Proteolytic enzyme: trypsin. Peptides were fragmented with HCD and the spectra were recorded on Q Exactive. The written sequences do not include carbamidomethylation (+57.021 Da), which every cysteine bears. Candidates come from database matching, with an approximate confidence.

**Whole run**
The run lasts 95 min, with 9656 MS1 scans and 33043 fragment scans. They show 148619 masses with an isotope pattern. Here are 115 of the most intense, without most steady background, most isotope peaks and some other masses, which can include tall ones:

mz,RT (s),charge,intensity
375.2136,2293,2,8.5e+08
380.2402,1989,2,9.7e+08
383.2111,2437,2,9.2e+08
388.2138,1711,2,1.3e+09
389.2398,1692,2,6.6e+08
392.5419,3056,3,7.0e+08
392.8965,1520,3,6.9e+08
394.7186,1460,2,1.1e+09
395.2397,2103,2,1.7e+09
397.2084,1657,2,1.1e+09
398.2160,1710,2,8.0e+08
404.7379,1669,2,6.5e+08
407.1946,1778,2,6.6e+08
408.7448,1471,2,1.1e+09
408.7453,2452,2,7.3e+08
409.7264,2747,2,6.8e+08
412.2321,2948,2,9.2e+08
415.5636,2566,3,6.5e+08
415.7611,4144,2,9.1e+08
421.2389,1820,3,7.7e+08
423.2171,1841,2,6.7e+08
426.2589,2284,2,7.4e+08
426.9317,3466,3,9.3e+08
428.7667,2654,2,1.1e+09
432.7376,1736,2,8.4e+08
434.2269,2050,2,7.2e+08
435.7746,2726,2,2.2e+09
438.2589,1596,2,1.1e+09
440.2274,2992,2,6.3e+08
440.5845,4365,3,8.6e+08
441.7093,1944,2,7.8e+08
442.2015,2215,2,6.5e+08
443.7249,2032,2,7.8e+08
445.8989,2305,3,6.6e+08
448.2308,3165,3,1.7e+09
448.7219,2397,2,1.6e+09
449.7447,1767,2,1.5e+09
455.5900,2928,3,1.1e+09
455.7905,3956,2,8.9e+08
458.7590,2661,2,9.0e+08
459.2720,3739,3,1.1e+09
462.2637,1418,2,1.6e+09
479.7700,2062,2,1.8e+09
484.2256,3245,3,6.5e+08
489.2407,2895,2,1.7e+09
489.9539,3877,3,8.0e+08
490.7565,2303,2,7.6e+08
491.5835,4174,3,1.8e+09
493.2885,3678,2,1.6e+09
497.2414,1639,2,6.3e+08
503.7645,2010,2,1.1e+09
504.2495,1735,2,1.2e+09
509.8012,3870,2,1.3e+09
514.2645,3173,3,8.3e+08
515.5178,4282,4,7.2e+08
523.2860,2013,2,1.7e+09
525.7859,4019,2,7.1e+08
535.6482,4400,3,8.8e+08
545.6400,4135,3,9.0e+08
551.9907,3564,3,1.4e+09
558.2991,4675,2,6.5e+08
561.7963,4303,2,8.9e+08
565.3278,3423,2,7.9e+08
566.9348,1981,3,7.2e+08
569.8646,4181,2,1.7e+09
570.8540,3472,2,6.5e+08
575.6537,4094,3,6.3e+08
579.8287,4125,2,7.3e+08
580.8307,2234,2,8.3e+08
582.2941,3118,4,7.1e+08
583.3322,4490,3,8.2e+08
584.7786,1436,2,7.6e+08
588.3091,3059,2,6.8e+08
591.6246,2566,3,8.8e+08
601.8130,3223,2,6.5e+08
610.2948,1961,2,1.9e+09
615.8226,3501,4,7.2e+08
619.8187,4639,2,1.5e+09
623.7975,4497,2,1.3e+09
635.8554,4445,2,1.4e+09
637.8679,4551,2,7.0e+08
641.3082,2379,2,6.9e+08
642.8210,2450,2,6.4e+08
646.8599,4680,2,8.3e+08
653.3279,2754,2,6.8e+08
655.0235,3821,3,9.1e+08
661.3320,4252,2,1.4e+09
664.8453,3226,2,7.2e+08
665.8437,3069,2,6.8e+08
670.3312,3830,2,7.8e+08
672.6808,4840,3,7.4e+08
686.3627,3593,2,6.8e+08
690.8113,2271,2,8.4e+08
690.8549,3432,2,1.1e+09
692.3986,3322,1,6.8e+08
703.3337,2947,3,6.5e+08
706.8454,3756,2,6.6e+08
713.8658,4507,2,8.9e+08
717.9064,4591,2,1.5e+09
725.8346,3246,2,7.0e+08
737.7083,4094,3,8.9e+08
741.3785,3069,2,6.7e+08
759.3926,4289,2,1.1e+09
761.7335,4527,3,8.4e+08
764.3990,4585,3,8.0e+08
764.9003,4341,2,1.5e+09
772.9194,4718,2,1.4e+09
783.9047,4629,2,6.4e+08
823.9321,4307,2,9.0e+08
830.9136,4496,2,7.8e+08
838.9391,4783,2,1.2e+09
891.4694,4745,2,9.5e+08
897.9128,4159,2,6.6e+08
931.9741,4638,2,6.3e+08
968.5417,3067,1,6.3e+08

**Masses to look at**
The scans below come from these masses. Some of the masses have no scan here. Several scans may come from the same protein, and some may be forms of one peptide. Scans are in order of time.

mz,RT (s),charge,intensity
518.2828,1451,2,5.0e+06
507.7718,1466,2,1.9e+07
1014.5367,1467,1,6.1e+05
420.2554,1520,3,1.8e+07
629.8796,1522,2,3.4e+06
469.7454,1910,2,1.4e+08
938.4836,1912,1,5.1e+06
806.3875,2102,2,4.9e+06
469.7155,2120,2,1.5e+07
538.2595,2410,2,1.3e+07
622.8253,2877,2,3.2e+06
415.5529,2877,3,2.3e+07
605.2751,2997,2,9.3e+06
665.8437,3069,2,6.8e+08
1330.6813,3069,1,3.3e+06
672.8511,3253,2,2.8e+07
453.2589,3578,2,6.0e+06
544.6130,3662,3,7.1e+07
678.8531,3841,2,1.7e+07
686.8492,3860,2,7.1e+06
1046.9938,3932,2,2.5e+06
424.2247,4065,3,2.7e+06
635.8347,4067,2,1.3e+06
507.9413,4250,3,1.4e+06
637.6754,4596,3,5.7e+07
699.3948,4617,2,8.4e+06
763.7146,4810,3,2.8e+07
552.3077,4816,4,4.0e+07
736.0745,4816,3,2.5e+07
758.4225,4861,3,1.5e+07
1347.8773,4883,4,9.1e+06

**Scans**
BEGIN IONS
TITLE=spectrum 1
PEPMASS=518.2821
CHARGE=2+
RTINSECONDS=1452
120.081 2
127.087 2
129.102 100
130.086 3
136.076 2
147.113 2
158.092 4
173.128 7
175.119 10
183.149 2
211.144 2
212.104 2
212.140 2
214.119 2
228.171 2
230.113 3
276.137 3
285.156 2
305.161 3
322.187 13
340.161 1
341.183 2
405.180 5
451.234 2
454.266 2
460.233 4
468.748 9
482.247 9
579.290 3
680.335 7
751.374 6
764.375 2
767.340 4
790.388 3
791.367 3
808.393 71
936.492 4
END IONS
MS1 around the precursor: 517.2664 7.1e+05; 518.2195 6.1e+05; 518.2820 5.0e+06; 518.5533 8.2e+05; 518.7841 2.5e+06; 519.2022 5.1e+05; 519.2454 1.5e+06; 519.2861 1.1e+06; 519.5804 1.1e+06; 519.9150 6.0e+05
Top hit: VKGATQEFR
ID confidence: very high
Runners-up: n/a
Fragment ions:
175.119 → y1+
322.187 → y2+
451.234 → y3+
579.290 → y4+
680.335 → y5+
751.374 → y6+
808.393 → y7+
936.492 → y8+
468.748 → y8++
228.171 → b2+
158.092 → y1-NH3+
305.161 → y2-NH3+
790.388 → y7-H2O+
791.367 → y7-NH3+
460.233 → y8-NH3++
211.144 → b2-NH3+
212.104 → int. TQ-H2O
230.113 → int. TQ
120.081 → imm. F

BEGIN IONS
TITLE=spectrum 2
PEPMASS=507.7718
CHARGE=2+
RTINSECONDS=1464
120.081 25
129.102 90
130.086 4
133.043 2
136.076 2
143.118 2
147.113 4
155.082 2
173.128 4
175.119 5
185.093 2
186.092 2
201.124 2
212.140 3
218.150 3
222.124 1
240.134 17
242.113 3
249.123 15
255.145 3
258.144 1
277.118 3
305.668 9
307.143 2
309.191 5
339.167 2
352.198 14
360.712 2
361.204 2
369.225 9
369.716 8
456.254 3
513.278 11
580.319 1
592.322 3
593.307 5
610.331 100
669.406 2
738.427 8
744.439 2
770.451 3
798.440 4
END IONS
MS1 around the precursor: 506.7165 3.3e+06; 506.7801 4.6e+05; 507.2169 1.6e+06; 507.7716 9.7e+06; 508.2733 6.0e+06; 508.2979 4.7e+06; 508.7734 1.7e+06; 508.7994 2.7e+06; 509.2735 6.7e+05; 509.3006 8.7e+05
Top hit: FEKPGSPPR
ID confidence: very high
Runners-up: n/a
Fragment ions:
175.119 → y1+
369.225 → y3+
456.254 → y4+
513.278 → y5+
610.331 → y6+
305.668 → y6++
738.427 → y7+
369.716 → y7++
277.118 → b2+
255.145 → y2-NH3+
352.198 → y3-NH3+
592.322 → y6-H2O+
593.307 → y6-NH3+
360.712 → y7-H2O++
361.204 → y7-NH3++
249.123 → a2+
155.082 → int. PG
185.093 → int. SP
240.134 → int. EK-H2O
242.113 → int. PGS
258.144 → int. EK
339.167 → int. PGSP
120.081 → imm. F

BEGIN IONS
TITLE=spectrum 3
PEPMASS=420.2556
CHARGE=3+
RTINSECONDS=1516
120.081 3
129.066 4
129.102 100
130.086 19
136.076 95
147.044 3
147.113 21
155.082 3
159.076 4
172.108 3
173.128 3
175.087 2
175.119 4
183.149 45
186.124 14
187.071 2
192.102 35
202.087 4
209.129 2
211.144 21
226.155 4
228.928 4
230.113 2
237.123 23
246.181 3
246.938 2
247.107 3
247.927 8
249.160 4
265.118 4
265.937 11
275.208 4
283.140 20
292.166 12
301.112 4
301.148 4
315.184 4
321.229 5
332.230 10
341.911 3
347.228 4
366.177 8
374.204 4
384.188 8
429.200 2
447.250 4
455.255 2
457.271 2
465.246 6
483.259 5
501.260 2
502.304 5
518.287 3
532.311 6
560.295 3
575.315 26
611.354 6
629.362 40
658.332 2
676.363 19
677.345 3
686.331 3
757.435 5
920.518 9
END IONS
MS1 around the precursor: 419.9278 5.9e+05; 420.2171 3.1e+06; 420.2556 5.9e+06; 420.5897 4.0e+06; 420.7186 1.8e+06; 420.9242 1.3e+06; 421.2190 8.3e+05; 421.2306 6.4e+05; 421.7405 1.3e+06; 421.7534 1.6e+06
Top hit: KPIYKPGQTVK
ID confidence: very high
Runners-up: n/a
Fragment ions:
147.113 → y1+
246.181 → y2+
347.228 → y3+
532.311 → y5+
629.362 → y6+
315.184 → y6++
920.518 → y8+
226.155 → b2+
502.304 → b4+
129.102 → y1-H2O+
130.086 → y1-NH3+
611.354 → y6-H2O+
209.129 → b2-NH3+
321.229 → b3-H2O+
283.140 → int. PGQ
384.188 → int. PGQT
483.259 → int. PGQTV
136.076 → imm. Y

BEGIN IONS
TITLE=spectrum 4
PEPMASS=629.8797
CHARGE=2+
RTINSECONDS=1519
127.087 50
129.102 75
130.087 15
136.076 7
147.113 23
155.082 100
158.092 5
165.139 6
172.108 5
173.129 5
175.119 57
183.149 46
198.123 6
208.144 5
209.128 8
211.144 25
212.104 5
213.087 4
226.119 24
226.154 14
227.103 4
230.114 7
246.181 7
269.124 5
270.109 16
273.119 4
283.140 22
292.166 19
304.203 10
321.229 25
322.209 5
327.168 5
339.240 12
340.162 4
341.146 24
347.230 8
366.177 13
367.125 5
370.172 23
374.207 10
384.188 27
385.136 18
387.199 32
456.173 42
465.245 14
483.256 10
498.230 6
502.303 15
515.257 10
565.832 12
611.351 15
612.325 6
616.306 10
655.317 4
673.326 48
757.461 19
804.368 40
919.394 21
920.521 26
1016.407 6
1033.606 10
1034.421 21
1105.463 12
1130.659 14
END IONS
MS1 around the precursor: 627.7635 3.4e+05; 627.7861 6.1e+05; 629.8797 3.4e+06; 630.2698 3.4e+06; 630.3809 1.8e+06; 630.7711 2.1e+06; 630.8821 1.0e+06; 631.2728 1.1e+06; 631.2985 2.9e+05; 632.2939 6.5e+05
Same neutral mass as scan 3, in a different charge state and at about the same time. The peaks in common include that scan's b2+, b4+, y1+, y2+, y3+ and y8+.
Top hit: KPIYKPGQTVK
ID confidence: very high
Runners-up: n/a
Fragment ions:
147.113 → y1+
246.181 → y2+
347.230 → y3+
757.461 → y7+
920.521 → y8+
1033.606 → y9+
1130.659 → y10+
565.832 → y10++
226.154 → b2+
339.240 → b3+
502.303 → b4+
129.102 → y1-H2O+
130.087 → y1-NH3+
611.351 → y6-H2O+
208.144 → b2-H2O+
209.128 → b2-NH3+
321.229 → b3-H2O+
322.209 → b3-NH3+
283.140 → int. PGQ
374.207 → int. PIY
384.188 → int. PGQT
483.256 → int. PGQTV
136.076 → imm. Y

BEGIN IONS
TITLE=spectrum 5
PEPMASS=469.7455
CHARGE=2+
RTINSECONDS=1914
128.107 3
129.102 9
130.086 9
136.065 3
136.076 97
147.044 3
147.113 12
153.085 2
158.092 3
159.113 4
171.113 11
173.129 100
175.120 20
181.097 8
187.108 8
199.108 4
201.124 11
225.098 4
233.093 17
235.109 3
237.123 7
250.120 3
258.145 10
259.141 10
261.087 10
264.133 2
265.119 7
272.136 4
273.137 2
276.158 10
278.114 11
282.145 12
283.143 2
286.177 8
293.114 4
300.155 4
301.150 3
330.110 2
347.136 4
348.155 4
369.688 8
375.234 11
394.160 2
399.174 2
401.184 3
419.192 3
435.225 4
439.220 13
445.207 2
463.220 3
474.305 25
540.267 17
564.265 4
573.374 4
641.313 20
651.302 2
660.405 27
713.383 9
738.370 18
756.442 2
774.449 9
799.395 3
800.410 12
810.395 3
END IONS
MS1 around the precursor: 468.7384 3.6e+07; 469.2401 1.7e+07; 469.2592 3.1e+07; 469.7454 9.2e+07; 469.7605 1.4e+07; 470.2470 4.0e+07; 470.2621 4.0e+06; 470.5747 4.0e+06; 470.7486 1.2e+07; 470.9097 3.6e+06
Top hit: SLPTTYEK
ID confidence: very high
Runners-up: n/a
Fragment ions:
147.113 → y1+
276.158 → y2+
439.220 → y3+
540.267 → y4+
641.313 → y5+
738.370 → y6+
369.688 → y6++
201.124 → b2+
129.102 → y1-H2O+
130.086 → y1-NH3+
258.145 → y2-H2O+
173.129 → a2+
171.113 → int. PT-CO
181.097 → int. PT-H2O
199.108 → int. PT
237.123 → int. TY-CO
265.119 → int. TY
282.145 → int. PTT-H2O
293.114 → int. YE
300.155 → int. PTT
394.160 → int. TYE
463.220 → int. PTTY
136.076 → imm. Y
Another precursor seems to contribute: YNSVVVTR (2+), giving y1+ 175.120, b2+ 278.114, y3+ 375.234, y4+ 474.305, y5+ 573.374, y6+ 660.405, y7+ 774.449

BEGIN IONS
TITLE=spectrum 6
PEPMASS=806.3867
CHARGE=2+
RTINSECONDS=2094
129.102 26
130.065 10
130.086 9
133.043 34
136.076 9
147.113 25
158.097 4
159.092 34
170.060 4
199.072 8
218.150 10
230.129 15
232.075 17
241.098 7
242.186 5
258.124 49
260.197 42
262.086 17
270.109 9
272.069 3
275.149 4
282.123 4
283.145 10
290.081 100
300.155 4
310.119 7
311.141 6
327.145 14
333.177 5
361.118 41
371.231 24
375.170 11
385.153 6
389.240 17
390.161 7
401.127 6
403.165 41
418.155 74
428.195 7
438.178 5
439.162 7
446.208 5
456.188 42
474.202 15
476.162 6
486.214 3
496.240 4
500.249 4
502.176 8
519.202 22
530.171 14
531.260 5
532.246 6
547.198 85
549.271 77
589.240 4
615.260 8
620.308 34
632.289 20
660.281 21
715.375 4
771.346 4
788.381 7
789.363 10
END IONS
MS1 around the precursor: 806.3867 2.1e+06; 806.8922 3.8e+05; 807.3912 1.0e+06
Top hit: LGEVNTYADDMQKK
ID confidence: low
Runners-up: n/a
Fragment ions:
147.113 → y1+
300.155 → b3+
129.102 → y1-H2O+
130.086 → y1-NH3+
496.240 → b5-NH3+
136.076 → imm. Y

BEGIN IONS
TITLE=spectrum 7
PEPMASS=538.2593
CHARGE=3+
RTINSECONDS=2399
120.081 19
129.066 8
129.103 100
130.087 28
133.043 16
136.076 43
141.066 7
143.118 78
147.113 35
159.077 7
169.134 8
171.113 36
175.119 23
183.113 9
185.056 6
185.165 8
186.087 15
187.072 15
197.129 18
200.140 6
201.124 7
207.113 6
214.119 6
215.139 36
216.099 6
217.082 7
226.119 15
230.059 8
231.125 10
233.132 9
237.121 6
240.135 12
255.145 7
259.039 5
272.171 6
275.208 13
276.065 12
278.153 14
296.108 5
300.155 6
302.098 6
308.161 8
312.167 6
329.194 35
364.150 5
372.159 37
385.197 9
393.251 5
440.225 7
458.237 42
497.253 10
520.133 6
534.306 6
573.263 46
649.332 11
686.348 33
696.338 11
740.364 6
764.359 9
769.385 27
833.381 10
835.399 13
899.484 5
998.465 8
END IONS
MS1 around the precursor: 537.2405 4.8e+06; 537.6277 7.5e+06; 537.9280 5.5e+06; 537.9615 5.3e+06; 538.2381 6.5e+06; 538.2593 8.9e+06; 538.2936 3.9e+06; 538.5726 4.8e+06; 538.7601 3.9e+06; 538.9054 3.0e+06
Top hit: LGEVN(deam)TYADDMQKK
ID confidence: low
Runners-up: LGEVNTYADDMQKK at M+1 (low)
A deamidated peptide is hard to tell from a heavier isotope of the unmodified one.
Fragment ions, assuming the first:
147.113 → y1+
275.208 → y2+
534.306 → y4+
649.332 → y5+
764.359 → y6+
835.399 → y7+
998.465 → y8+
171.113 → b2+
300.155 → b3+
129.103 → y1-H2O+
130.087 → y1-NH3+
143.118 → a2+
302.098 → int. ADD
136.076 → imm. Y

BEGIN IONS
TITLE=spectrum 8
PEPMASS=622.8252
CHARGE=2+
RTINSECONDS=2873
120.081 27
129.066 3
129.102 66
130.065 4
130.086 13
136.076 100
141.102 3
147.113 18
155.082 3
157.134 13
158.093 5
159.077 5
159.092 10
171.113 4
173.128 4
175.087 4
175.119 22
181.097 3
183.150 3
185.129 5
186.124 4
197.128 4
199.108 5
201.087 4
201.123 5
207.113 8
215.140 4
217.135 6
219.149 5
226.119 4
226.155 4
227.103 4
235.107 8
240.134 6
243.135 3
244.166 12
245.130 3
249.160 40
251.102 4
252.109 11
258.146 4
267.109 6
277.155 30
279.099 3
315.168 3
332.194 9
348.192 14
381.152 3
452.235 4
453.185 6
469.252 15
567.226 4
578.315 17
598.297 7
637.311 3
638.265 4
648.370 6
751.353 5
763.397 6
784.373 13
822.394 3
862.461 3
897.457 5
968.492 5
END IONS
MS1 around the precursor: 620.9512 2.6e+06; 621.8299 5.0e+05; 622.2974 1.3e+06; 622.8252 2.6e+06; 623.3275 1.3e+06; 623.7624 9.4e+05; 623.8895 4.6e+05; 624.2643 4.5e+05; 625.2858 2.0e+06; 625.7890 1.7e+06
Top hit: IYAIWEHNAK
ID confidence: very high
Runners-up: n/a
Fragment ions:
147.113 → y1+
332.194 → y3+
469.252 → y4+
598.297 → y5+
784.373 → y6+
897.457 → y7+
968.492 → y8+
277.155 → b2+
348.192 → b3+
129.102 → y1-H2O+
130.086 → y1-NH3+
201.123 → y2-NH3+
315.168 → y3-NH3+
249.160 → a2+
157.134 → int. AI-CO
185.129 → int. AI
207.113 → int. YA-CO
235.107 → int. YA
252.109 → int. HN
267.109 → int. EH
381.152 → int. EHN
453.185 → int. WEH
136.076 → imm. Y
159.092 → imm. W

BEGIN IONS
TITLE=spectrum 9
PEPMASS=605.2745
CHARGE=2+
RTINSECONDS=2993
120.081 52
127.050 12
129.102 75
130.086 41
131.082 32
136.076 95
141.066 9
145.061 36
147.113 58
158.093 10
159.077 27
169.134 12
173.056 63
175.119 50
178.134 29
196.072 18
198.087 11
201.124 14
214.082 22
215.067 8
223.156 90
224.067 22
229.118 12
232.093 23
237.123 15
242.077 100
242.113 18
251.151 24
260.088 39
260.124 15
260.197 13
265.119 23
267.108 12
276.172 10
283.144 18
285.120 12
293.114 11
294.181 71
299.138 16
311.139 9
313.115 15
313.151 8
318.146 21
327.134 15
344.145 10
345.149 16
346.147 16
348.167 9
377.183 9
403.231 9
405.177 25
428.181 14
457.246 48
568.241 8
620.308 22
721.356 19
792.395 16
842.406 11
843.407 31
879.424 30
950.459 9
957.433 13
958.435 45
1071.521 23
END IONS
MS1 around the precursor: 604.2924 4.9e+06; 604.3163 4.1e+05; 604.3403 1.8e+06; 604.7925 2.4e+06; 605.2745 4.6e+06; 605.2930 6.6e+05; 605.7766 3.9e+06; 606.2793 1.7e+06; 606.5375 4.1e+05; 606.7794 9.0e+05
Top hit: DGSASATYYFK
ID confidence: very high
Runners-up: n/a
Fragment ions:
147.113 → y1+
294.181 → y2+
457.246 → y3+
620.308 → y4+
721.356 → y5+
792.395 → y6+
879.424 → y7+
950.459 → y8+
173.056 → b2+
260.088 → b3+
129.102 → y1-H2O+
130.086 → y1-NH3+
276.172 → y2-H2O+
242.077 → b3-H2O+
313.115 → b4-H2O+
145.061 → a2+
232.093 → a3+
131.082 → int. SA-CO
141.066 → int. SA-H2O
159.077 → int. SA
237.123 → int. TY-CO
242.113 → int. SAT-H2O
260.124 → int. SAT
265.119 → int. TY
283.144 → int. YF-CO
299.138 → int. YY-CO
311.139 → int. YF
327.134 → int. YY
428.181 → int. TYY
120.081 → imm. F
136.076 → imm. Y

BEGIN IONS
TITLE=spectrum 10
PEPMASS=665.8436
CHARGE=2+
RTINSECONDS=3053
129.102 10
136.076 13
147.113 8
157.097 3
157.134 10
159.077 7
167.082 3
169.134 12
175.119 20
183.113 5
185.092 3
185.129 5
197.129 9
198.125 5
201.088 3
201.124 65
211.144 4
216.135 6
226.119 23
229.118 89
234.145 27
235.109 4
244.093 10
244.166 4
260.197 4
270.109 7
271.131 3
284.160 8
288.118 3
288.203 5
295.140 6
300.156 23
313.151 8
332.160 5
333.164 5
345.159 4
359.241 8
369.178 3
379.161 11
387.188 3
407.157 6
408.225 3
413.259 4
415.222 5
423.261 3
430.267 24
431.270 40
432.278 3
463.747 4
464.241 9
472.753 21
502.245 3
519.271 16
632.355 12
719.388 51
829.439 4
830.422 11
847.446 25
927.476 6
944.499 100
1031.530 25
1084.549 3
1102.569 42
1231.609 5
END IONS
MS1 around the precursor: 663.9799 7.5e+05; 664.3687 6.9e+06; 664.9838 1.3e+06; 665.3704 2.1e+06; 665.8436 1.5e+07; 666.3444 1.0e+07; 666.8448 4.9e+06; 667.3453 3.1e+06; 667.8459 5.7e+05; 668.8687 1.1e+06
Top hit: VEASPQSLCALR
ID confidence: very high
Runners-up: n/a
Fragment ions:
175.119 → y1+
288.203 → y2+
359.241 → y3+
519.271 → y4+
632.355 → y5+
719.388 → y6+
847.446 → y7+
944.499 → y8+
472.753 → y8++
1031.530 → y9+
1102.569 → y10+
1231.609 → y11+
229.118 → b2+
300.156 → b3+
387.188 → b4+
502.245 → y4-NH3+
829.439 → y7-H2O+
830.422 → y7-NH3+
415.222 → y7-H2O++
927.476 → y8-NH3+
463.747 → y8-H2O++
464.241 → y8-NH3++
1084.549 → y10-H2O+
369.178 → b4-H2O+
201.124 → a2+
157.097 → int. SP-CO
157.134 → int. AL-CO
159.077 → int. AS
167.082 → int. SP-H2O
185.092 → int. SP
185.129 → int. AL
198.125 → int. PQ-CO
201.088 → int. EA
226.119 → int. PQ
270.109 → int. EAS-H2O
288.118 → int. EAS
295.140 → int. SPQ-H2O
313.151 → int. SPQ
345.159 → int. LCA

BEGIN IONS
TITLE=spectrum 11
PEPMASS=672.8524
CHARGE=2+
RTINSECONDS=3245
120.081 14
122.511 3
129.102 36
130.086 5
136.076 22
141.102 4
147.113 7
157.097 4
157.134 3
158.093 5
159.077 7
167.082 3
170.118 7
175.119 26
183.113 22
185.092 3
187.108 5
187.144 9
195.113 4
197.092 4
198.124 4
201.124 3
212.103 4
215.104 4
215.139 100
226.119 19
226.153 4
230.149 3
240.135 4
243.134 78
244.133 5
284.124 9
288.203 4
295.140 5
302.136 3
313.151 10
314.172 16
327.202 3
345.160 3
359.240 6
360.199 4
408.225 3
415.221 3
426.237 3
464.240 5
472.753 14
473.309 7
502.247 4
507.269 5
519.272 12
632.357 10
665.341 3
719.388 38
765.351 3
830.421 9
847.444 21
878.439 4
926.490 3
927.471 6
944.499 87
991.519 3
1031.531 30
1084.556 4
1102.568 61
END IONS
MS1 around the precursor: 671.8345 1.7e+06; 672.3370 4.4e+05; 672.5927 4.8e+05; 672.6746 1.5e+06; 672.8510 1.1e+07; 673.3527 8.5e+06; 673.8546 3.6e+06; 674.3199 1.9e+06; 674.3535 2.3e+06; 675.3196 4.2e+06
Compared with scan 10, the neutral mass is about 14.02 Da heavier. Recurring here: that scan's y4+, y5+, y6+, y7+, y8+, y8++, y9+ and y10+. Moved by the same mass: that scan's b2+ to 243.134, b3+ to 314.172.
Top hit: VE(me)ASPQSLCALR
ID confidence: high
Runners-up: n/a
Fragment ions:
175.119 → y1+
288.203 → y2+
359.240 → y3+
519.272 → y4+
632.357 → y5+
719.388 → y6+
360.199 → y6++
847.444 → y7+
944.499 → y8+
472.753 → y8++
1031.531 → y9+
1102.568 → y10+
243.134 → b2+
314.172 → b3+
158.093 → y1-NH3+
502.247 → y4-NH3+
830.421 → y7-NH3+
415.221 → y7-H2O++
926.490 → y8-H2O+
927.471 → y8-NH3+
464.240 → y8-NH3++
507.269 → y9-H2O++
1084.556 → y10-H2O+
215.139 → a2+
157.097 → int. SP-CO
159.077 → int. AS
167.082 → int. SP-H2O
183.113 → int. SL-H2O
185.092 → int. SP
187.108 → int. E(me)A-CO
197.092 → int. E(me)A-H2O
198.124 → int. PQ-CO
201.124 → int. SL
215.104 → int. E(me)A
226.119 → int. PQ
284.124 → int. E(me)AS-H2O
295.140 → int. SPQ-H2O
302.136 → int. E(me)AS
313.151 → int. SPQ
345.160 → int. LCA
426.237 → int. PQSL

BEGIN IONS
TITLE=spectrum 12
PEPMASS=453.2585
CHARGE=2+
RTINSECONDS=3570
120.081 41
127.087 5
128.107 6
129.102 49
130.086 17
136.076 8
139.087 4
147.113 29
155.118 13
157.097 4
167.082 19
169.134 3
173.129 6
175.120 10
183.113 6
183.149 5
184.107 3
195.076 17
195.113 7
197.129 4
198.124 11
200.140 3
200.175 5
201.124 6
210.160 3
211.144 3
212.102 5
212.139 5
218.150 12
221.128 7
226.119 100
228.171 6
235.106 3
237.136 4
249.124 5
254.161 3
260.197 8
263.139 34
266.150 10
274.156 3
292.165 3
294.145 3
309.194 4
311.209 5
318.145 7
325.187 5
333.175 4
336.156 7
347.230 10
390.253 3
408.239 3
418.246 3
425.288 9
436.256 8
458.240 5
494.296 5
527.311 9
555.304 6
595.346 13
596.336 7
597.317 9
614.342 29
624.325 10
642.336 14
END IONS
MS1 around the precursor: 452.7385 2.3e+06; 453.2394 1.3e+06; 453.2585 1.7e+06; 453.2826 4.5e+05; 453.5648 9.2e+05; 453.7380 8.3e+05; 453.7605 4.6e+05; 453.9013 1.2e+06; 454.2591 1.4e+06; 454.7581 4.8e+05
Top hit: (+26)-QGVTFSLK
ID confidence: moderate
Runners-up: n/a
Fragment ions:
147.113 → y1+
260.197 → y2+
347.230 → y3+
494.296 → y4+
595.346 → y5+
212.102 → b2+
129.102 → y1-H2O+
130.086 → y1-NH3+
195.076 → b2-NH3+
294.145 → b3-NH3+
127.087 → a1+
184.107 → a2+
318.145 → int. TFS-H2O
336.156 → int. TFS
120.081 → imm. F

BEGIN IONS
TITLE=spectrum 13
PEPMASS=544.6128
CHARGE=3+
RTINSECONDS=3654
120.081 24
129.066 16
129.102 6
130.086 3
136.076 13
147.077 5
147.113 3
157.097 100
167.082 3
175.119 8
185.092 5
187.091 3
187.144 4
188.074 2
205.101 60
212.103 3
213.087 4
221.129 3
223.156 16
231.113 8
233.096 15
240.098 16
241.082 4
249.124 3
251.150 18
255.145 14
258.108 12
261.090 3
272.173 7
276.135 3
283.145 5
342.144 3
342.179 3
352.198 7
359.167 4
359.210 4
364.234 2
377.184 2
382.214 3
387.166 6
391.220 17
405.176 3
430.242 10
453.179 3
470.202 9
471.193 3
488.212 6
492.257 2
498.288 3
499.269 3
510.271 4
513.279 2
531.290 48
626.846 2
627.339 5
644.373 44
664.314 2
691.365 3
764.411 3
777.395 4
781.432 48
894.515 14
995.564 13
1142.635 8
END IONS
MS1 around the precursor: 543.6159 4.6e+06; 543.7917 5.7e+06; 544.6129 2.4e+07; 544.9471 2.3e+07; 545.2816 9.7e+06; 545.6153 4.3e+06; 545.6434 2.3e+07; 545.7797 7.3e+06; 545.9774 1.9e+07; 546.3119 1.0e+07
Top hit: TMEQFTIHITASPR
ID confidence: very high
Runners-up: n/a
Fragment ions:
175.119 → y1+
272.173 → y2+
430.242 → y4+
531.290 → y5+
644.373 → y6+
781.432 → y7+
391.220 → y7++
894.515 → y8+
995.564 → y9+
498.288 → y9++
1142.635 → y10+
233.096 → b2+
255.145 → y2-NH3+
342.179 → y3-NH3+
513.279 → y5-H2O+
764.411 → y7-NH3+
382.214 → y7-H2O++
626.846 → y11-H2O++
691.365 → y12-H2O++
205.101 → a2+
157.097 → int. SP-CO
167.082 → int. SP-H2O
185.092 → int. SP
221.129 → int. FT-CO
223.156 → int. IH-CO
231.113 → int. FT-H2O
240.098 → int. EQ-H2O
249.124 → int. FT
251.150 → int. IH
258.108 → int. EQ
261.090 → int. ME
276.135 → int. QF
352.198 → int. TIH
364.234 → int. IHI
377.184 → int. QFT
387.166 → int. EQF-H2O
405.176 → int. EQF
499.269 → int. FTIH
120.081 → imm. F

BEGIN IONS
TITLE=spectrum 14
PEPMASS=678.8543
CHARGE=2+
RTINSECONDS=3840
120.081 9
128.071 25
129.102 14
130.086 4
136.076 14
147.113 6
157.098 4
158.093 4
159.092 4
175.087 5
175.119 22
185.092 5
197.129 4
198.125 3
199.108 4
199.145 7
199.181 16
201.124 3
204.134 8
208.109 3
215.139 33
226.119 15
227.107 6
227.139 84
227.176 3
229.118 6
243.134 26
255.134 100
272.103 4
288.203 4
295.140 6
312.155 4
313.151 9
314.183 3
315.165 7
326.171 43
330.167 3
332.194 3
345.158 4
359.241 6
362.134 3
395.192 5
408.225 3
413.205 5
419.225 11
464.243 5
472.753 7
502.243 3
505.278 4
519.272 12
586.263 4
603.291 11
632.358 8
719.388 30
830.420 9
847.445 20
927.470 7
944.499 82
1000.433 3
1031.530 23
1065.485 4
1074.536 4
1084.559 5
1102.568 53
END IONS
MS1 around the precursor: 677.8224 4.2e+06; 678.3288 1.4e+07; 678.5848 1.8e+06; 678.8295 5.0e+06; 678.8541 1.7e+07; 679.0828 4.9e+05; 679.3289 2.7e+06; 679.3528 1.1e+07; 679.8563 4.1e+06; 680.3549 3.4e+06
Against scan 10, this peptide measures about 26.02 Da heavier. Recurring here: scan 10's y4+, y5+, y6+, y7+, y8+, y8++, y9+ and y10+. Moved by the same mass: scan 10's b2+ to 255.134, b3+ to 326.171, b4+ to 413.205.
Top hit: (+26)-VEASPQSLCALR
ID confidence: moderate
Runners-up: n/a
Fragment ions:
175.119 → y1+
288.203 → y2+
359.241 → y3+
519.272 → y4+
632.358 → y5+
719.388 → y6+
847.445 → y7+
944.499 → y8+
472.753 → y8++
1031.530 → y9+
1102.568 → y10+
255.134 → b2+
326.171 → b3+
413.205 → b4+
158.093 → y1-NH3+
502.243 → y4-NH3+
830.420 → y7-NH3+
927.470 → y8-NH3+
464.243 → y8-NH3++
1084.559 → y10-H2O+
395.192 → b4-H2O+
227.139 → a2+
157.098 → int. SP-CO
185.092 → int. SP
198.125 → int. PQ-CO
201.124 → int. SL
226.119 → int. PQ
295.140 → int. SPQ-H2O
313.151 → int. SPQ
345.158 → int. LCA
586.263 → int. PQSLC

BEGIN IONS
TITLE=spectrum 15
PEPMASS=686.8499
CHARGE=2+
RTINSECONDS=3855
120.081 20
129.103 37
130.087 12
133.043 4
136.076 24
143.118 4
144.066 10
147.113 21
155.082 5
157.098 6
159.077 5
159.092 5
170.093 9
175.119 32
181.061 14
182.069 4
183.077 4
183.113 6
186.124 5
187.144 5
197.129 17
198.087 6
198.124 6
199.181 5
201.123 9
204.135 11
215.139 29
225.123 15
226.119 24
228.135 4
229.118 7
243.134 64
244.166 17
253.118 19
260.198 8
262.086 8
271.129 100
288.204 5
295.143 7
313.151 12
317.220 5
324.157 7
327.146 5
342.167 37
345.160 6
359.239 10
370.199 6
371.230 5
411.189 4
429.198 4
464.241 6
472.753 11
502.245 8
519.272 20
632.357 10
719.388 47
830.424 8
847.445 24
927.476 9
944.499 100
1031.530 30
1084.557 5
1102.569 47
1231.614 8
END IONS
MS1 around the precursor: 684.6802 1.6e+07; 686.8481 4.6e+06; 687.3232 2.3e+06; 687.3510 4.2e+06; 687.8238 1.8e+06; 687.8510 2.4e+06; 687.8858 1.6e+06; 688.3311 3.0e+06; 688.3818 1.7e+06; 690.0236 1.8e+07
Relative to scan 10, the neutral mass is about 42.01 Da heavier. The peaks in common include scan 10's y5+, y6+, y7+, y8+, y8++, y9+, y10+ and y11+. Moved by the same mass: that scan's b2+ to 271.129, b3+ to 342.167, b4+ to 429.198.
Top hit: (ac)-VEASPQSLCALR
ID confidence: moderate
Runners-up: n/a
Fragment ions:
175.119 → y1+
288.204 → y2+
359.239 → y3+
519.272 → y4+
632.357 → y5+
719.388 → y6+
847.445 → y7+
944.499 → y8+
472.753 → y8++
1031.530 → y9+
1102.569 → y10+
1231.614 → y11+
271.129 → b2+
342.167 → b3+
429.198 → b4+
502.245 → y4-NH3+
830.424 → y7-NH3+
927.476 → y8-NH3+
464.241 → y8-NH3++
1084.557 → y10-H2O+
253.118 → b2-H2O+
324.157 → b3-H2O+
411.189 → b4-H2O+
243.134 → a2+
159.077 → int. AS
183.113 → int. SL-H2O
198.124 → int. PQ-CO
201.123 → int. SL
226.119 → int. PQ
295.143 → int. SPQ-H2O
313.151 → int. SPQ
345.160 → int. LCA
133.043 → imm. C(cam)

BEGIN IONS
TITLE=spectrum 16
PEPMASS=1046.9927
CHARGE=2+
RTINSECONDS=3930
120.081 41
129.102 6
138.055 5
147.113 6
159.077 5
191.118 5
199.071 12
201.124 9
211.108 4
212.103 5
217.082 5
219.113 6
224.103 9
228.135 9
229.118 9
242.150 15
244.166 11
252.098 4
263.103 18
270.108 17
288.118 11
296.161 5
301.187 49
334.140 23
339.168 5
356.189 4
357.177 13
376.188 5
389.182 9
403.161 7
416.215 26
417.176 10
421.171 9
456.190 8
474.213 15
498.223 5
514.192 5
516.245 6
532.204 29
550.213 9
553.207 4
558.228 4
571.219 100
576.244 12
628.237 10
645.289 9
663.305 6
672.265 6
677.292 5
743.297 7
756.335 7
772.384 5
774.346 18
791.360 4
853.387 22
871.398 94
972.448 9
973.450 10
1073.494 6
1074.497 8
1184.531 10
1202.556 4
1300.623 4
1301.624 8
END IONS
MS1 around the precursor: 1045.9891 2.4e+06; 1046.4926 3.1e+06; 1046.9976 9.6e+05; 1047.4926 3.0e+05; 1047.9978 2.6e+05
Top hit: ESAFDLQVQTTPPTCDGPK at M+2
ID confidence: very high
Runners-up: n/a
Fragment ions:
147.113 → y1+
244.166 → y2+
301.187 → y3+
416.215 → y4+
576.244 → y5+
677.292 → y6+
774.346 → y7+
871.398 → y8+
972.448 → y9+
1073.494 → y10+
1300.623 → y12+
217.082 → b2+
288.118 → b3+
550.213 → b5+
663.305 → b6+
791.360 → b7+
129.102 → y1-H2O+
756.335 → y7-H2O+
853.387 → y8-H2O+
1184.531 → y11-NH3+
199.071 → b2-H2O+
270.108 → b3-H2O+
417.176 → b4-H2O+
532.204 → b5-H2O+
645.289 → b6-H2O+
159.077 → int. SA
191.118 → int. AF-CO
201.124 → int. DL-CO
219.113 → int. AF
228.135 → int. QV
229.118 → int. DL
242.150 → int. LQ
263.103 → int. FD
296.161 → int. TPP
334.140 → int. AFD
357.177 → int. DLQ
376.188 → int. FDL
421.171 → int. SAFD
456.190 → int. PPTC
571.219 → int. PPTCD
628.237 → int. PPTCDG
120.081 → imm. F
973.450 → y9+ isotope
1074.497 → y10+ isotope
1301.624 → y12+ isotope

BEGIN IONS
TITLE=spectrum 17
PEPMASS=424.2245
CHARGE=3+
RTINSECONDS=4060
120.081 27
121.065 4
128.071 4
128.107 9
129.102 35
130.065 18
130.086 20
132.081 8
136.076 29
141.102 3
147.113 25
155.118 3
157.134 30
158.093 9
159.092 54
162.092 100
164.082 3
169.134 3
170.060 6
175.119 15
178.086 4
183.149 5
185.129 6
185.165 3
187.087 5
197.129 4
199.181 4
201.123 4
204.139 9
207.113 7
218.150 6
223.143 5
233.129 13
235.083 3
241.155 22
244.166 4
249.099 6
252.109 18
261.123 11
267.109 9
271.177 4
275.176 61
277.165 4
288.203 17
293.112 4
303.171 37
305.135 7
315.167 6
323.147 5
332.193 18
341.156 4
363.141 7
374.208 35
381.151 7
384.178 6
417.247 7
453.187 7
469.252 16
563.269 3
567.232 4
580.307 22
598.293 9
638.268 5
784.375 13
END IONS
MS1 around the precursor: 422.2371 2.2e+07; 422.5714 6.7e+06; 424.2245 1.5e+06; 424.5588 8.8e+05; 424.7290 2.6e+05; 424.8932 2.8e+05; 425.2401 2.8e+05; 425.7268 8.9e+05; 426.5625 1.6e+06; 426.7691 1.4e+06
Relative to scan 8, this peptide measures about 26.02 Da heavier. The peaks in common include that scan's y1+, y3+, y4+, y5+ and y6+. Shifted by that mass: that scan's b2+ to 303.171, b3+ to 374.208.
Top hit: (+26)-IYAIWEHNAK
ID confidence: high
Runners-up: n/a
Fragment ions:
147.113 → y1+
218.150 → y2+
332.193 → y3+
469.252 → y4+
598.293 → y5+
784.375 → y6+
303.171 → b2+
374.208 → b3+
129.102 → y1-H2O+
130.086 → y1-NH3+
201.123 → y2-NH3+
315.167 → y3-NH3+
384.178 → y6-NH3++
275.176 → a2+
323.147 → int. HNA
363.141 → int. EHN-H2O
381.151 → int. EHN
453.187 → int. WEH
567.232 → int. WEHN
136.076 → imm. Y
159.092 → imm. W

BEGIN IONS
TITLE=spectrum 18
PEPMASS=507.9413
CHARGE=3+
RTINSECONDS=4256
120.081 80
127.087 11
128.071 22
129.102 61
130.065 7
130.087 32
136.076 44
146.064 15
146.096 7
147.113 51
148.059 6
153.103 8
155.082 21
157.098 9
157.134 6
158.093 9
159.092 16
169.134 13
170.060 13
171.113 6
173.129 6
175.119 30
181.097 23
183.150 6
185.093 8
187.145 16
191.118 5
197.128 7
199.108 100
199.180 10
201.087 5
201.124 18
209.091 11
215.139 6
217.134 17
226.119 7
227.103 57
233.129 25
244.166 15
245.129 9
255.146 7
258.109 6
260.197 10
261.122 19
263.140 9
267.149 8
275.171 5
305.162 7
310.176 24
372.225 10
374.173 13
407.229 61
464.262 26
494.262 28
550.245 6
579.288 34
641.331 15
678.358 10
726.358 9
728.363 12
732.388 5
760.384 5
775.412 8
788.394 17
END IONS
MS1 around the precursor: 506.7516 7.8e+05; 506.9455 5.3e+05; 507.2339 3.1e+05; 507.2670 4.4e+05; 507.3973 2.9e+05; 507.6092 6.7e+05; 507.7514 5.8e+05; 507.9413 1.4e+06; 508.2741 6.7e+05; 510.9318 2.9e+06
Top hit: WKNFIGPVDAAFR at M+1
ID confidence: high
Runners-up: n/a
Fragment ions:
175.119 → y1+
464.262 → y4+
579.288 → y5+
678.358 → y6+
775.412 → y7+
158.093 → b2++
305.162 → y2-NH3+
120.081 → imm. F
159.092 → imm. W

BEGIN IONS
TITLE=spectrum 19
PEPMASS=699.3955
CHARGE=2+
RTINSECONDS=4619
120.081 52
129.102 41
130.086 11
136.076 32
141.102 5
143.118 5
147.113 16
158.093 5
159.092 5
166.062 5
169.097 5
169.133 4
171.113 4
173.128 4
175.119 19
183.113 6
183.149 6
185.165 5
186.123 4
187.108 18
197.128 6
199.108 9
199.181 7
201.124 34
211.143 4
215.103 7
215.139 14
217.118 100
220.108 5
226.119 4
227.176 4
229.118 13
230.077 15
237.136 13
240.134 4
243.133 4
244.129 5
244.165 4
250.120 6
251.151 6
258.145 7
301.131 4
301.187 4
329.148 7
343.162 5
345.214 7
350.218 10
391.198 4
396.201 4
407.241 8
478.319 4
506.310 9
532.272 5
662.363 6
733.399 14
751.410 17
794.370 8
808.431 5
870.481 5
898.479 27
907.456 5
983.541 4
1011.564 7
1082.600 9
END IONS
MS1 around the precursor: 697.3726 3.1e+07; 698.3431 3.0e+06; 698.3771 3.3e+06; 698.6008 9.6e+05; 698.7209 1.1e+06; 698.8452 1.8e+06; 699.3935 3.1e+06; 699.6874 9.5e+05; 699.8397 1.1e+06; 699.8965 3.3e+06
Top hit: VHLGVSSAFLAVPT
ID confidence: very high
Runners-up: n/a
Fragment ions:
217.118 → y2+
237.136 → b2+
350.218 → b3+
407.241 → b4+
506.310 → b5+
751.410 → b8+
898.479 → b9+
1011.564 → b10+
1082.600 → b11+
199.108 → y2-H2O+
662.363 → b7-H2O+
733.399 → b8-H2O+
870.481 → a9+
226.119 → int. GVS-H2O
244.129 → int. GVS
120.081 → imm. F

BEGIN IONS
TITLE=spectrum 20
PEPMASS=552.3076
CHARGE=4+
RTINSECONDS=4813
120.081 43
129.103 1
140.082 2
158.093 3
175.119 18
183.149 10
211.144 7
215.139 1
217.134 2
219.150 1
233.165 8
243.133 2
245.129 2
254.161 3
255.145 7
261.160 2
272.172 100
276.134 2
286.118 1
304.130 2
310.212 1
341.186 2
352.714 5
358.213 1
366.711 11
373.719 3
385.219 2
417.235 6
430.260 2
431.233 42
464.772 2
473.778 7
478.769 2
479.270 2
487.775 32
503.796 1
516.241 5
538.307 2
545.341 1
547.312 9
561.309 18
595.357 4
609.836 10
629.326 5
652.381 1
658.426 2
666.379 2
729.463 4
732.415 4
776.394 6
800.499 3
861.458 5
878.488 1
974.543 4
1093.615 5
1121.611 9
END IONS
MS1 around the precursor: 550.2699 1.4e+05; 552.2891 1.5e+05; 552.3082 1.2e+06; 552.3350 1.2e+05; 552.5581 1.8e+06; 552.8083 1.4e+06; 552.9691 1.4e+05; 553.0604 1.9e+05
Top hit: DLRPLHELPVSYIQDPRR at M+2
ID confidence: high
Runners-up: n/a
Fragment ions:
175.119 → y1+
385.219 → b3+
595.357 → b5+
732.415 → b6+
366.711 → b6++
861.458 → b7+
431.233 → b7++
974.543 → b8+
487.775 → b8++
158.093 → y1-NH3+
478.769 → b8-H2O++
310.212 → int. LPV
479.270 → b8-H2O++ isotope

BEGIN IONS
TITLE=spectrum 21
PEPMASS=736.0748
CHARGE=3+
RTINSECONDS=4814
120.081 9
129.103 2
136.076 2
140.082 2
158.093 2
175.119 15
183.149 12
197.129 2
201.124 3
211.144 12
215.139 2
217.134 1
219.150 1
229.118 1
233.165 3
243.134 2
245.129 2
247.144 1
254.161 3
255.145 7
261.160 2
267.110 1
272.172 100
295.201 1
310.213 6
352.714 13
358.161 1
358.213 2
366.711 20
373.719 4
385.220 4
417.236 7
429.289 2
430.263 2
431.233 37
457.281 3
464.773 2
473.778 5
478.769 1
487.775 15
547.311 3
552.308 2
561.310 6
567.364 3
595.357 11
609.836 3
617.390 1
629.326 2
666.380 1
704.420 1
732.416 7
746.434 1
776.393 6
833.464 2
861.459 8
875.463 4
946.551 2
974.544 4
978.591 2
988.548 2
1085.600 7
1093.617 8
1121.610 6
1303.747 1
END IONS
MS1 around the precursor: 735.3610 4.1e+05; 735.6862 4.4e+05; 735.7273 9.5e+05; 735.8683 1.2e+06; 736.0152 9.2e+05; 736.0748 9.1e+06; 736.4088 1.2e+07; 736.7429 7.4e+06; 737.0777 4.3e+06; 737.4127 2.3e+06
Top hit: DLRPLHELPVSYIQDPRR at M+2
ID confidence: moderate
Runners-up: n/a
Fragment ions:
175.119 → y1+
988.548 → y16++
229.118 → b2+
385.220 → b3+
595.357 → b5+
732.416 → b6+
366.711 → b6++
861.459 → b7+
431.233 → b7++
974.544 → b8+
487.775 → b8++
158.093 → y1-NH3+
478.769 → b8-H2O++
201.124 → a2+
567.364 → a5+
704.420 → a6+
833.464 → a7+
946.551 → a8+
310.213 → int. LPV
136.076 → imm. Y

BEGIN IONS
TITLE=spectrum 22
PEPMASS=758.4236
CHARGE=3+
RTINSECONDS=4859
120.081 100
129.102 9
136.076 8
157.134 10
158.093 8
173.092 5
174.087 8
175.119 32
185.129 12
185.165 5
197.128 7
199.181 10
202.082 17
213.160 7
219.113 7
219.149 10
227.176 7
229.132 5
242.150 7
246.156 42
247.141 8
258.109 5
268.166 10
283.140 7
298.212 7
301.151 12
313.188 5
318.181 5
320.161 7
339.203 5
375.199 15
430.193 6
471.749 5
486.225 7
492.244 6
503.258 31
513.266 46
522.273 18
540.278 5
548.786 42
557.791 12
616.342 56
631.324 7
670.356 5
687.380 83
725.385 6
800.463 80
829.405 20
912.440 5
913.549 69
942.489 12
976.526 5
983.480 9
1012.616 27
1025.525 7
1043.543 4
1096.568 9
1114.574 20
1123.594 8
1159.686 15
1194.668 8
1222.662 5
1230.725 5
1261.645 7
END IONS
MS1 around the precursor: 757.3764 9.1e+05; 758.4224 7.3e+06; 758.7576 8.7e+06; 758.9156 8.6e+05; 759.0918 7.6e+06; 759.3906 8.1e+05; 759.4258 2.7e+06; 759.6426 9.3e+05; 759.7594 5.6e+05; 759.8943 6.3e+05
Top hit: NSVEKEAALTAFVLIALQEAR
ID confidence: very high
Runners-up: n/a
Fragment ions:
175.119 → y1+
246.156 → y2+
375.199 → y3+
503.258 → y4+
616.342 → y5+
687.380 → y6+
800.463 → y7+
913.549 → y8+
1012.616 → y9+
1159.686 → y10+
1230.725 → y11+
202.082 → b2+
301.151 → b3+
430.193 → b4+
829.405 → b8+
942.489 → b9+
471.749 → b9++
1043.543 → b10+
522.273 → b10++
1114.574 → b11+
557.791 → b11++
1261.645 → b12+
631.324 → b12++
158.093 → y1-NH3+
229.132 → y2-NH3+
670.356 → y6-NH3+
283.140 → b3-H2O+
540.278 → b5-H2O+
1025.525 → b10-H2O+
513.266 → b10-H2O++
1096.568 → b11-H2O+
548.786 → b11-H2O++
174.087 → a2+
157.134 → int. AL-CO
173.092 → int. TA
185.129 → int. AL
185.165 → int. VL-CO
199.181 → int. LI-CO
213.160 → int. VL
219.113 → int. AF
227.176 → int. LI
242.150 → int. LQ
258.109 → int. QE
298.212 → int. LIA
313.188 → int. ALQ
318.181 → int. AFV
320.161 → int. TAF
120.081 → imm. F

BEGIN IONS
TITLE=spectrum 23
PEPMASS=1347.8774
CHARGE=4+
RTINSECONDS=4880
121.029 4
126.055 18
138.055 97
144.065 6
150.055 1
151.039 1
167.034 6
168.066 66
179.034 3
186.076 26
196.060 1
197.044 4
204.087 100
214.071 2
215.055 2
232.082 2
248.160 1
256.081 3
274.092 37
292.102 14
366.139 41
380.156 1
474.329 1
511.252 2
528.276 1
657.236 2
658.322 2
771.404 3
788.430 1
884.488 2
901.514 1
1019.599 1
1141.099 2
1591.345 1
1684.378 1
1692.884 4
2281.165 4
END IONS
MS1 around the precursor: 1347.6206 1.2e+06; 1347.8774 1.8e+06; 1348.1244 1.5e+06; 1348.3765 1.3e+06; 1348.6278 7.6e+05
Top hit: GN(HexNAc4Hex5NeuAc2)ATALFLLPDEGKLQHLEDTLTTELITK at M+2
ID confidence: high
Runners-up: n/a
Fragment ions:
248.160 → y2+
474.329 → y4+
1019.599 → y9+
1141.099 → y20++
528.276 → b6+
788.430 → b8+
901.514 → b9+
511.252 → b6-NH3+
658.322 → b7-NH3+
771.404 → b8-NH3+
884.488 → b9-NH3+
138.055 → ox HexNAc fragment
144.065 → ox HexNAc fragment
168.066 → ox HexNAc-2H2O
186.076 → ox HexNAc-H2O
204.087 → ox HexNAc
274.092 → ox NeuAc-H2O
292.102 → ox NeuAc
366.139 → ox HexHexNAc
657.236 → ox HexHexNAcNeuAc
1591.345 → Y0++
1692.884 → Y1++

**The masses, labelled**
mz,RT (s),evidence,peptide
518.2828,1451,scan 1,VKGATQEFR
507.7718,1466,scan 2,FEKPGSPPR
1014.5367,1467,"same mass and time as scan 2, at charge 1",FEKPGSPPR
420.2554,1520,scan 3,KPIYKPGQTVK
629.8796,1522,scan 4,KPIYKPGQTVK
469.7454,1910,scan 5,SLPTTYEK
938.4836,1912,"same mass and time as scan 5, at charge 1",SLPTTYEK
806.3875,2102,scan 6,LGEVNTYADDMQKK (uncertain)
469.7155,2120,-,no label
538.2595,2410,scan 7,LGEVN(deam)TYADDMQKK (uncertain)
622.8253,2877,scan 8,IYAIWEHNAK
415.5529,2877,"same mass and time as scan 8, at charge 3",IYAIWEHNAK
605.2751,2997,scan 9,DGSASATYYFK
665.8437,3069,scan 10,VEASPQSLCALR
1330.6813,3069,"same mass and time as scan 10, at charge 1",VEASPQSLCALR
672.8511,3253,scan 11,VE(me)ASPQSLCALR
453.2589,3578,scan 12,(+26)-QGVTFSLK (uncertain)
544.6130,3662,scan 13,TMEQFTIHITASPR
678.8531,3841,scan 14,(+26)-VEASPQSLCALR (uncertain)
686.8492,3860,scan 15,(ac)-VEASPQSLCALR (uncertain)
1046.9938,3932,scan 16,ESAFDLQVQTTPPTCDGPK at M+2
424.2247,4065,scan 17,(+26)-IYAIWEHNAK
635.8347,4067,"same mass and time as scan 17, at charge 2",(+26)-IYAIWEHNAK
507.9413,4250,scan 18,WKNFIGPVDAAFR at M+1
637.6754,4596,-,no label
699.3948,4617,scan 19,VHLGVSSAFLAVPT
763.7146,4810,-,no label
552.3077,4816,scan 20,DLRPLHELPVSYIQDPRR at M+2
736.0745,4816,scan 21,DLRPLHELPVSYIQDPRR at M+2 (uncertain)
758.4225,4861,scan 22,NSVEKEAALTAFVLIALQEAR
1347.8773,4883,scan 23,GN(HexNAc4Hex5NeuAc2)ATALFLLPDEGKLQHLEDTLTTELITK at M+2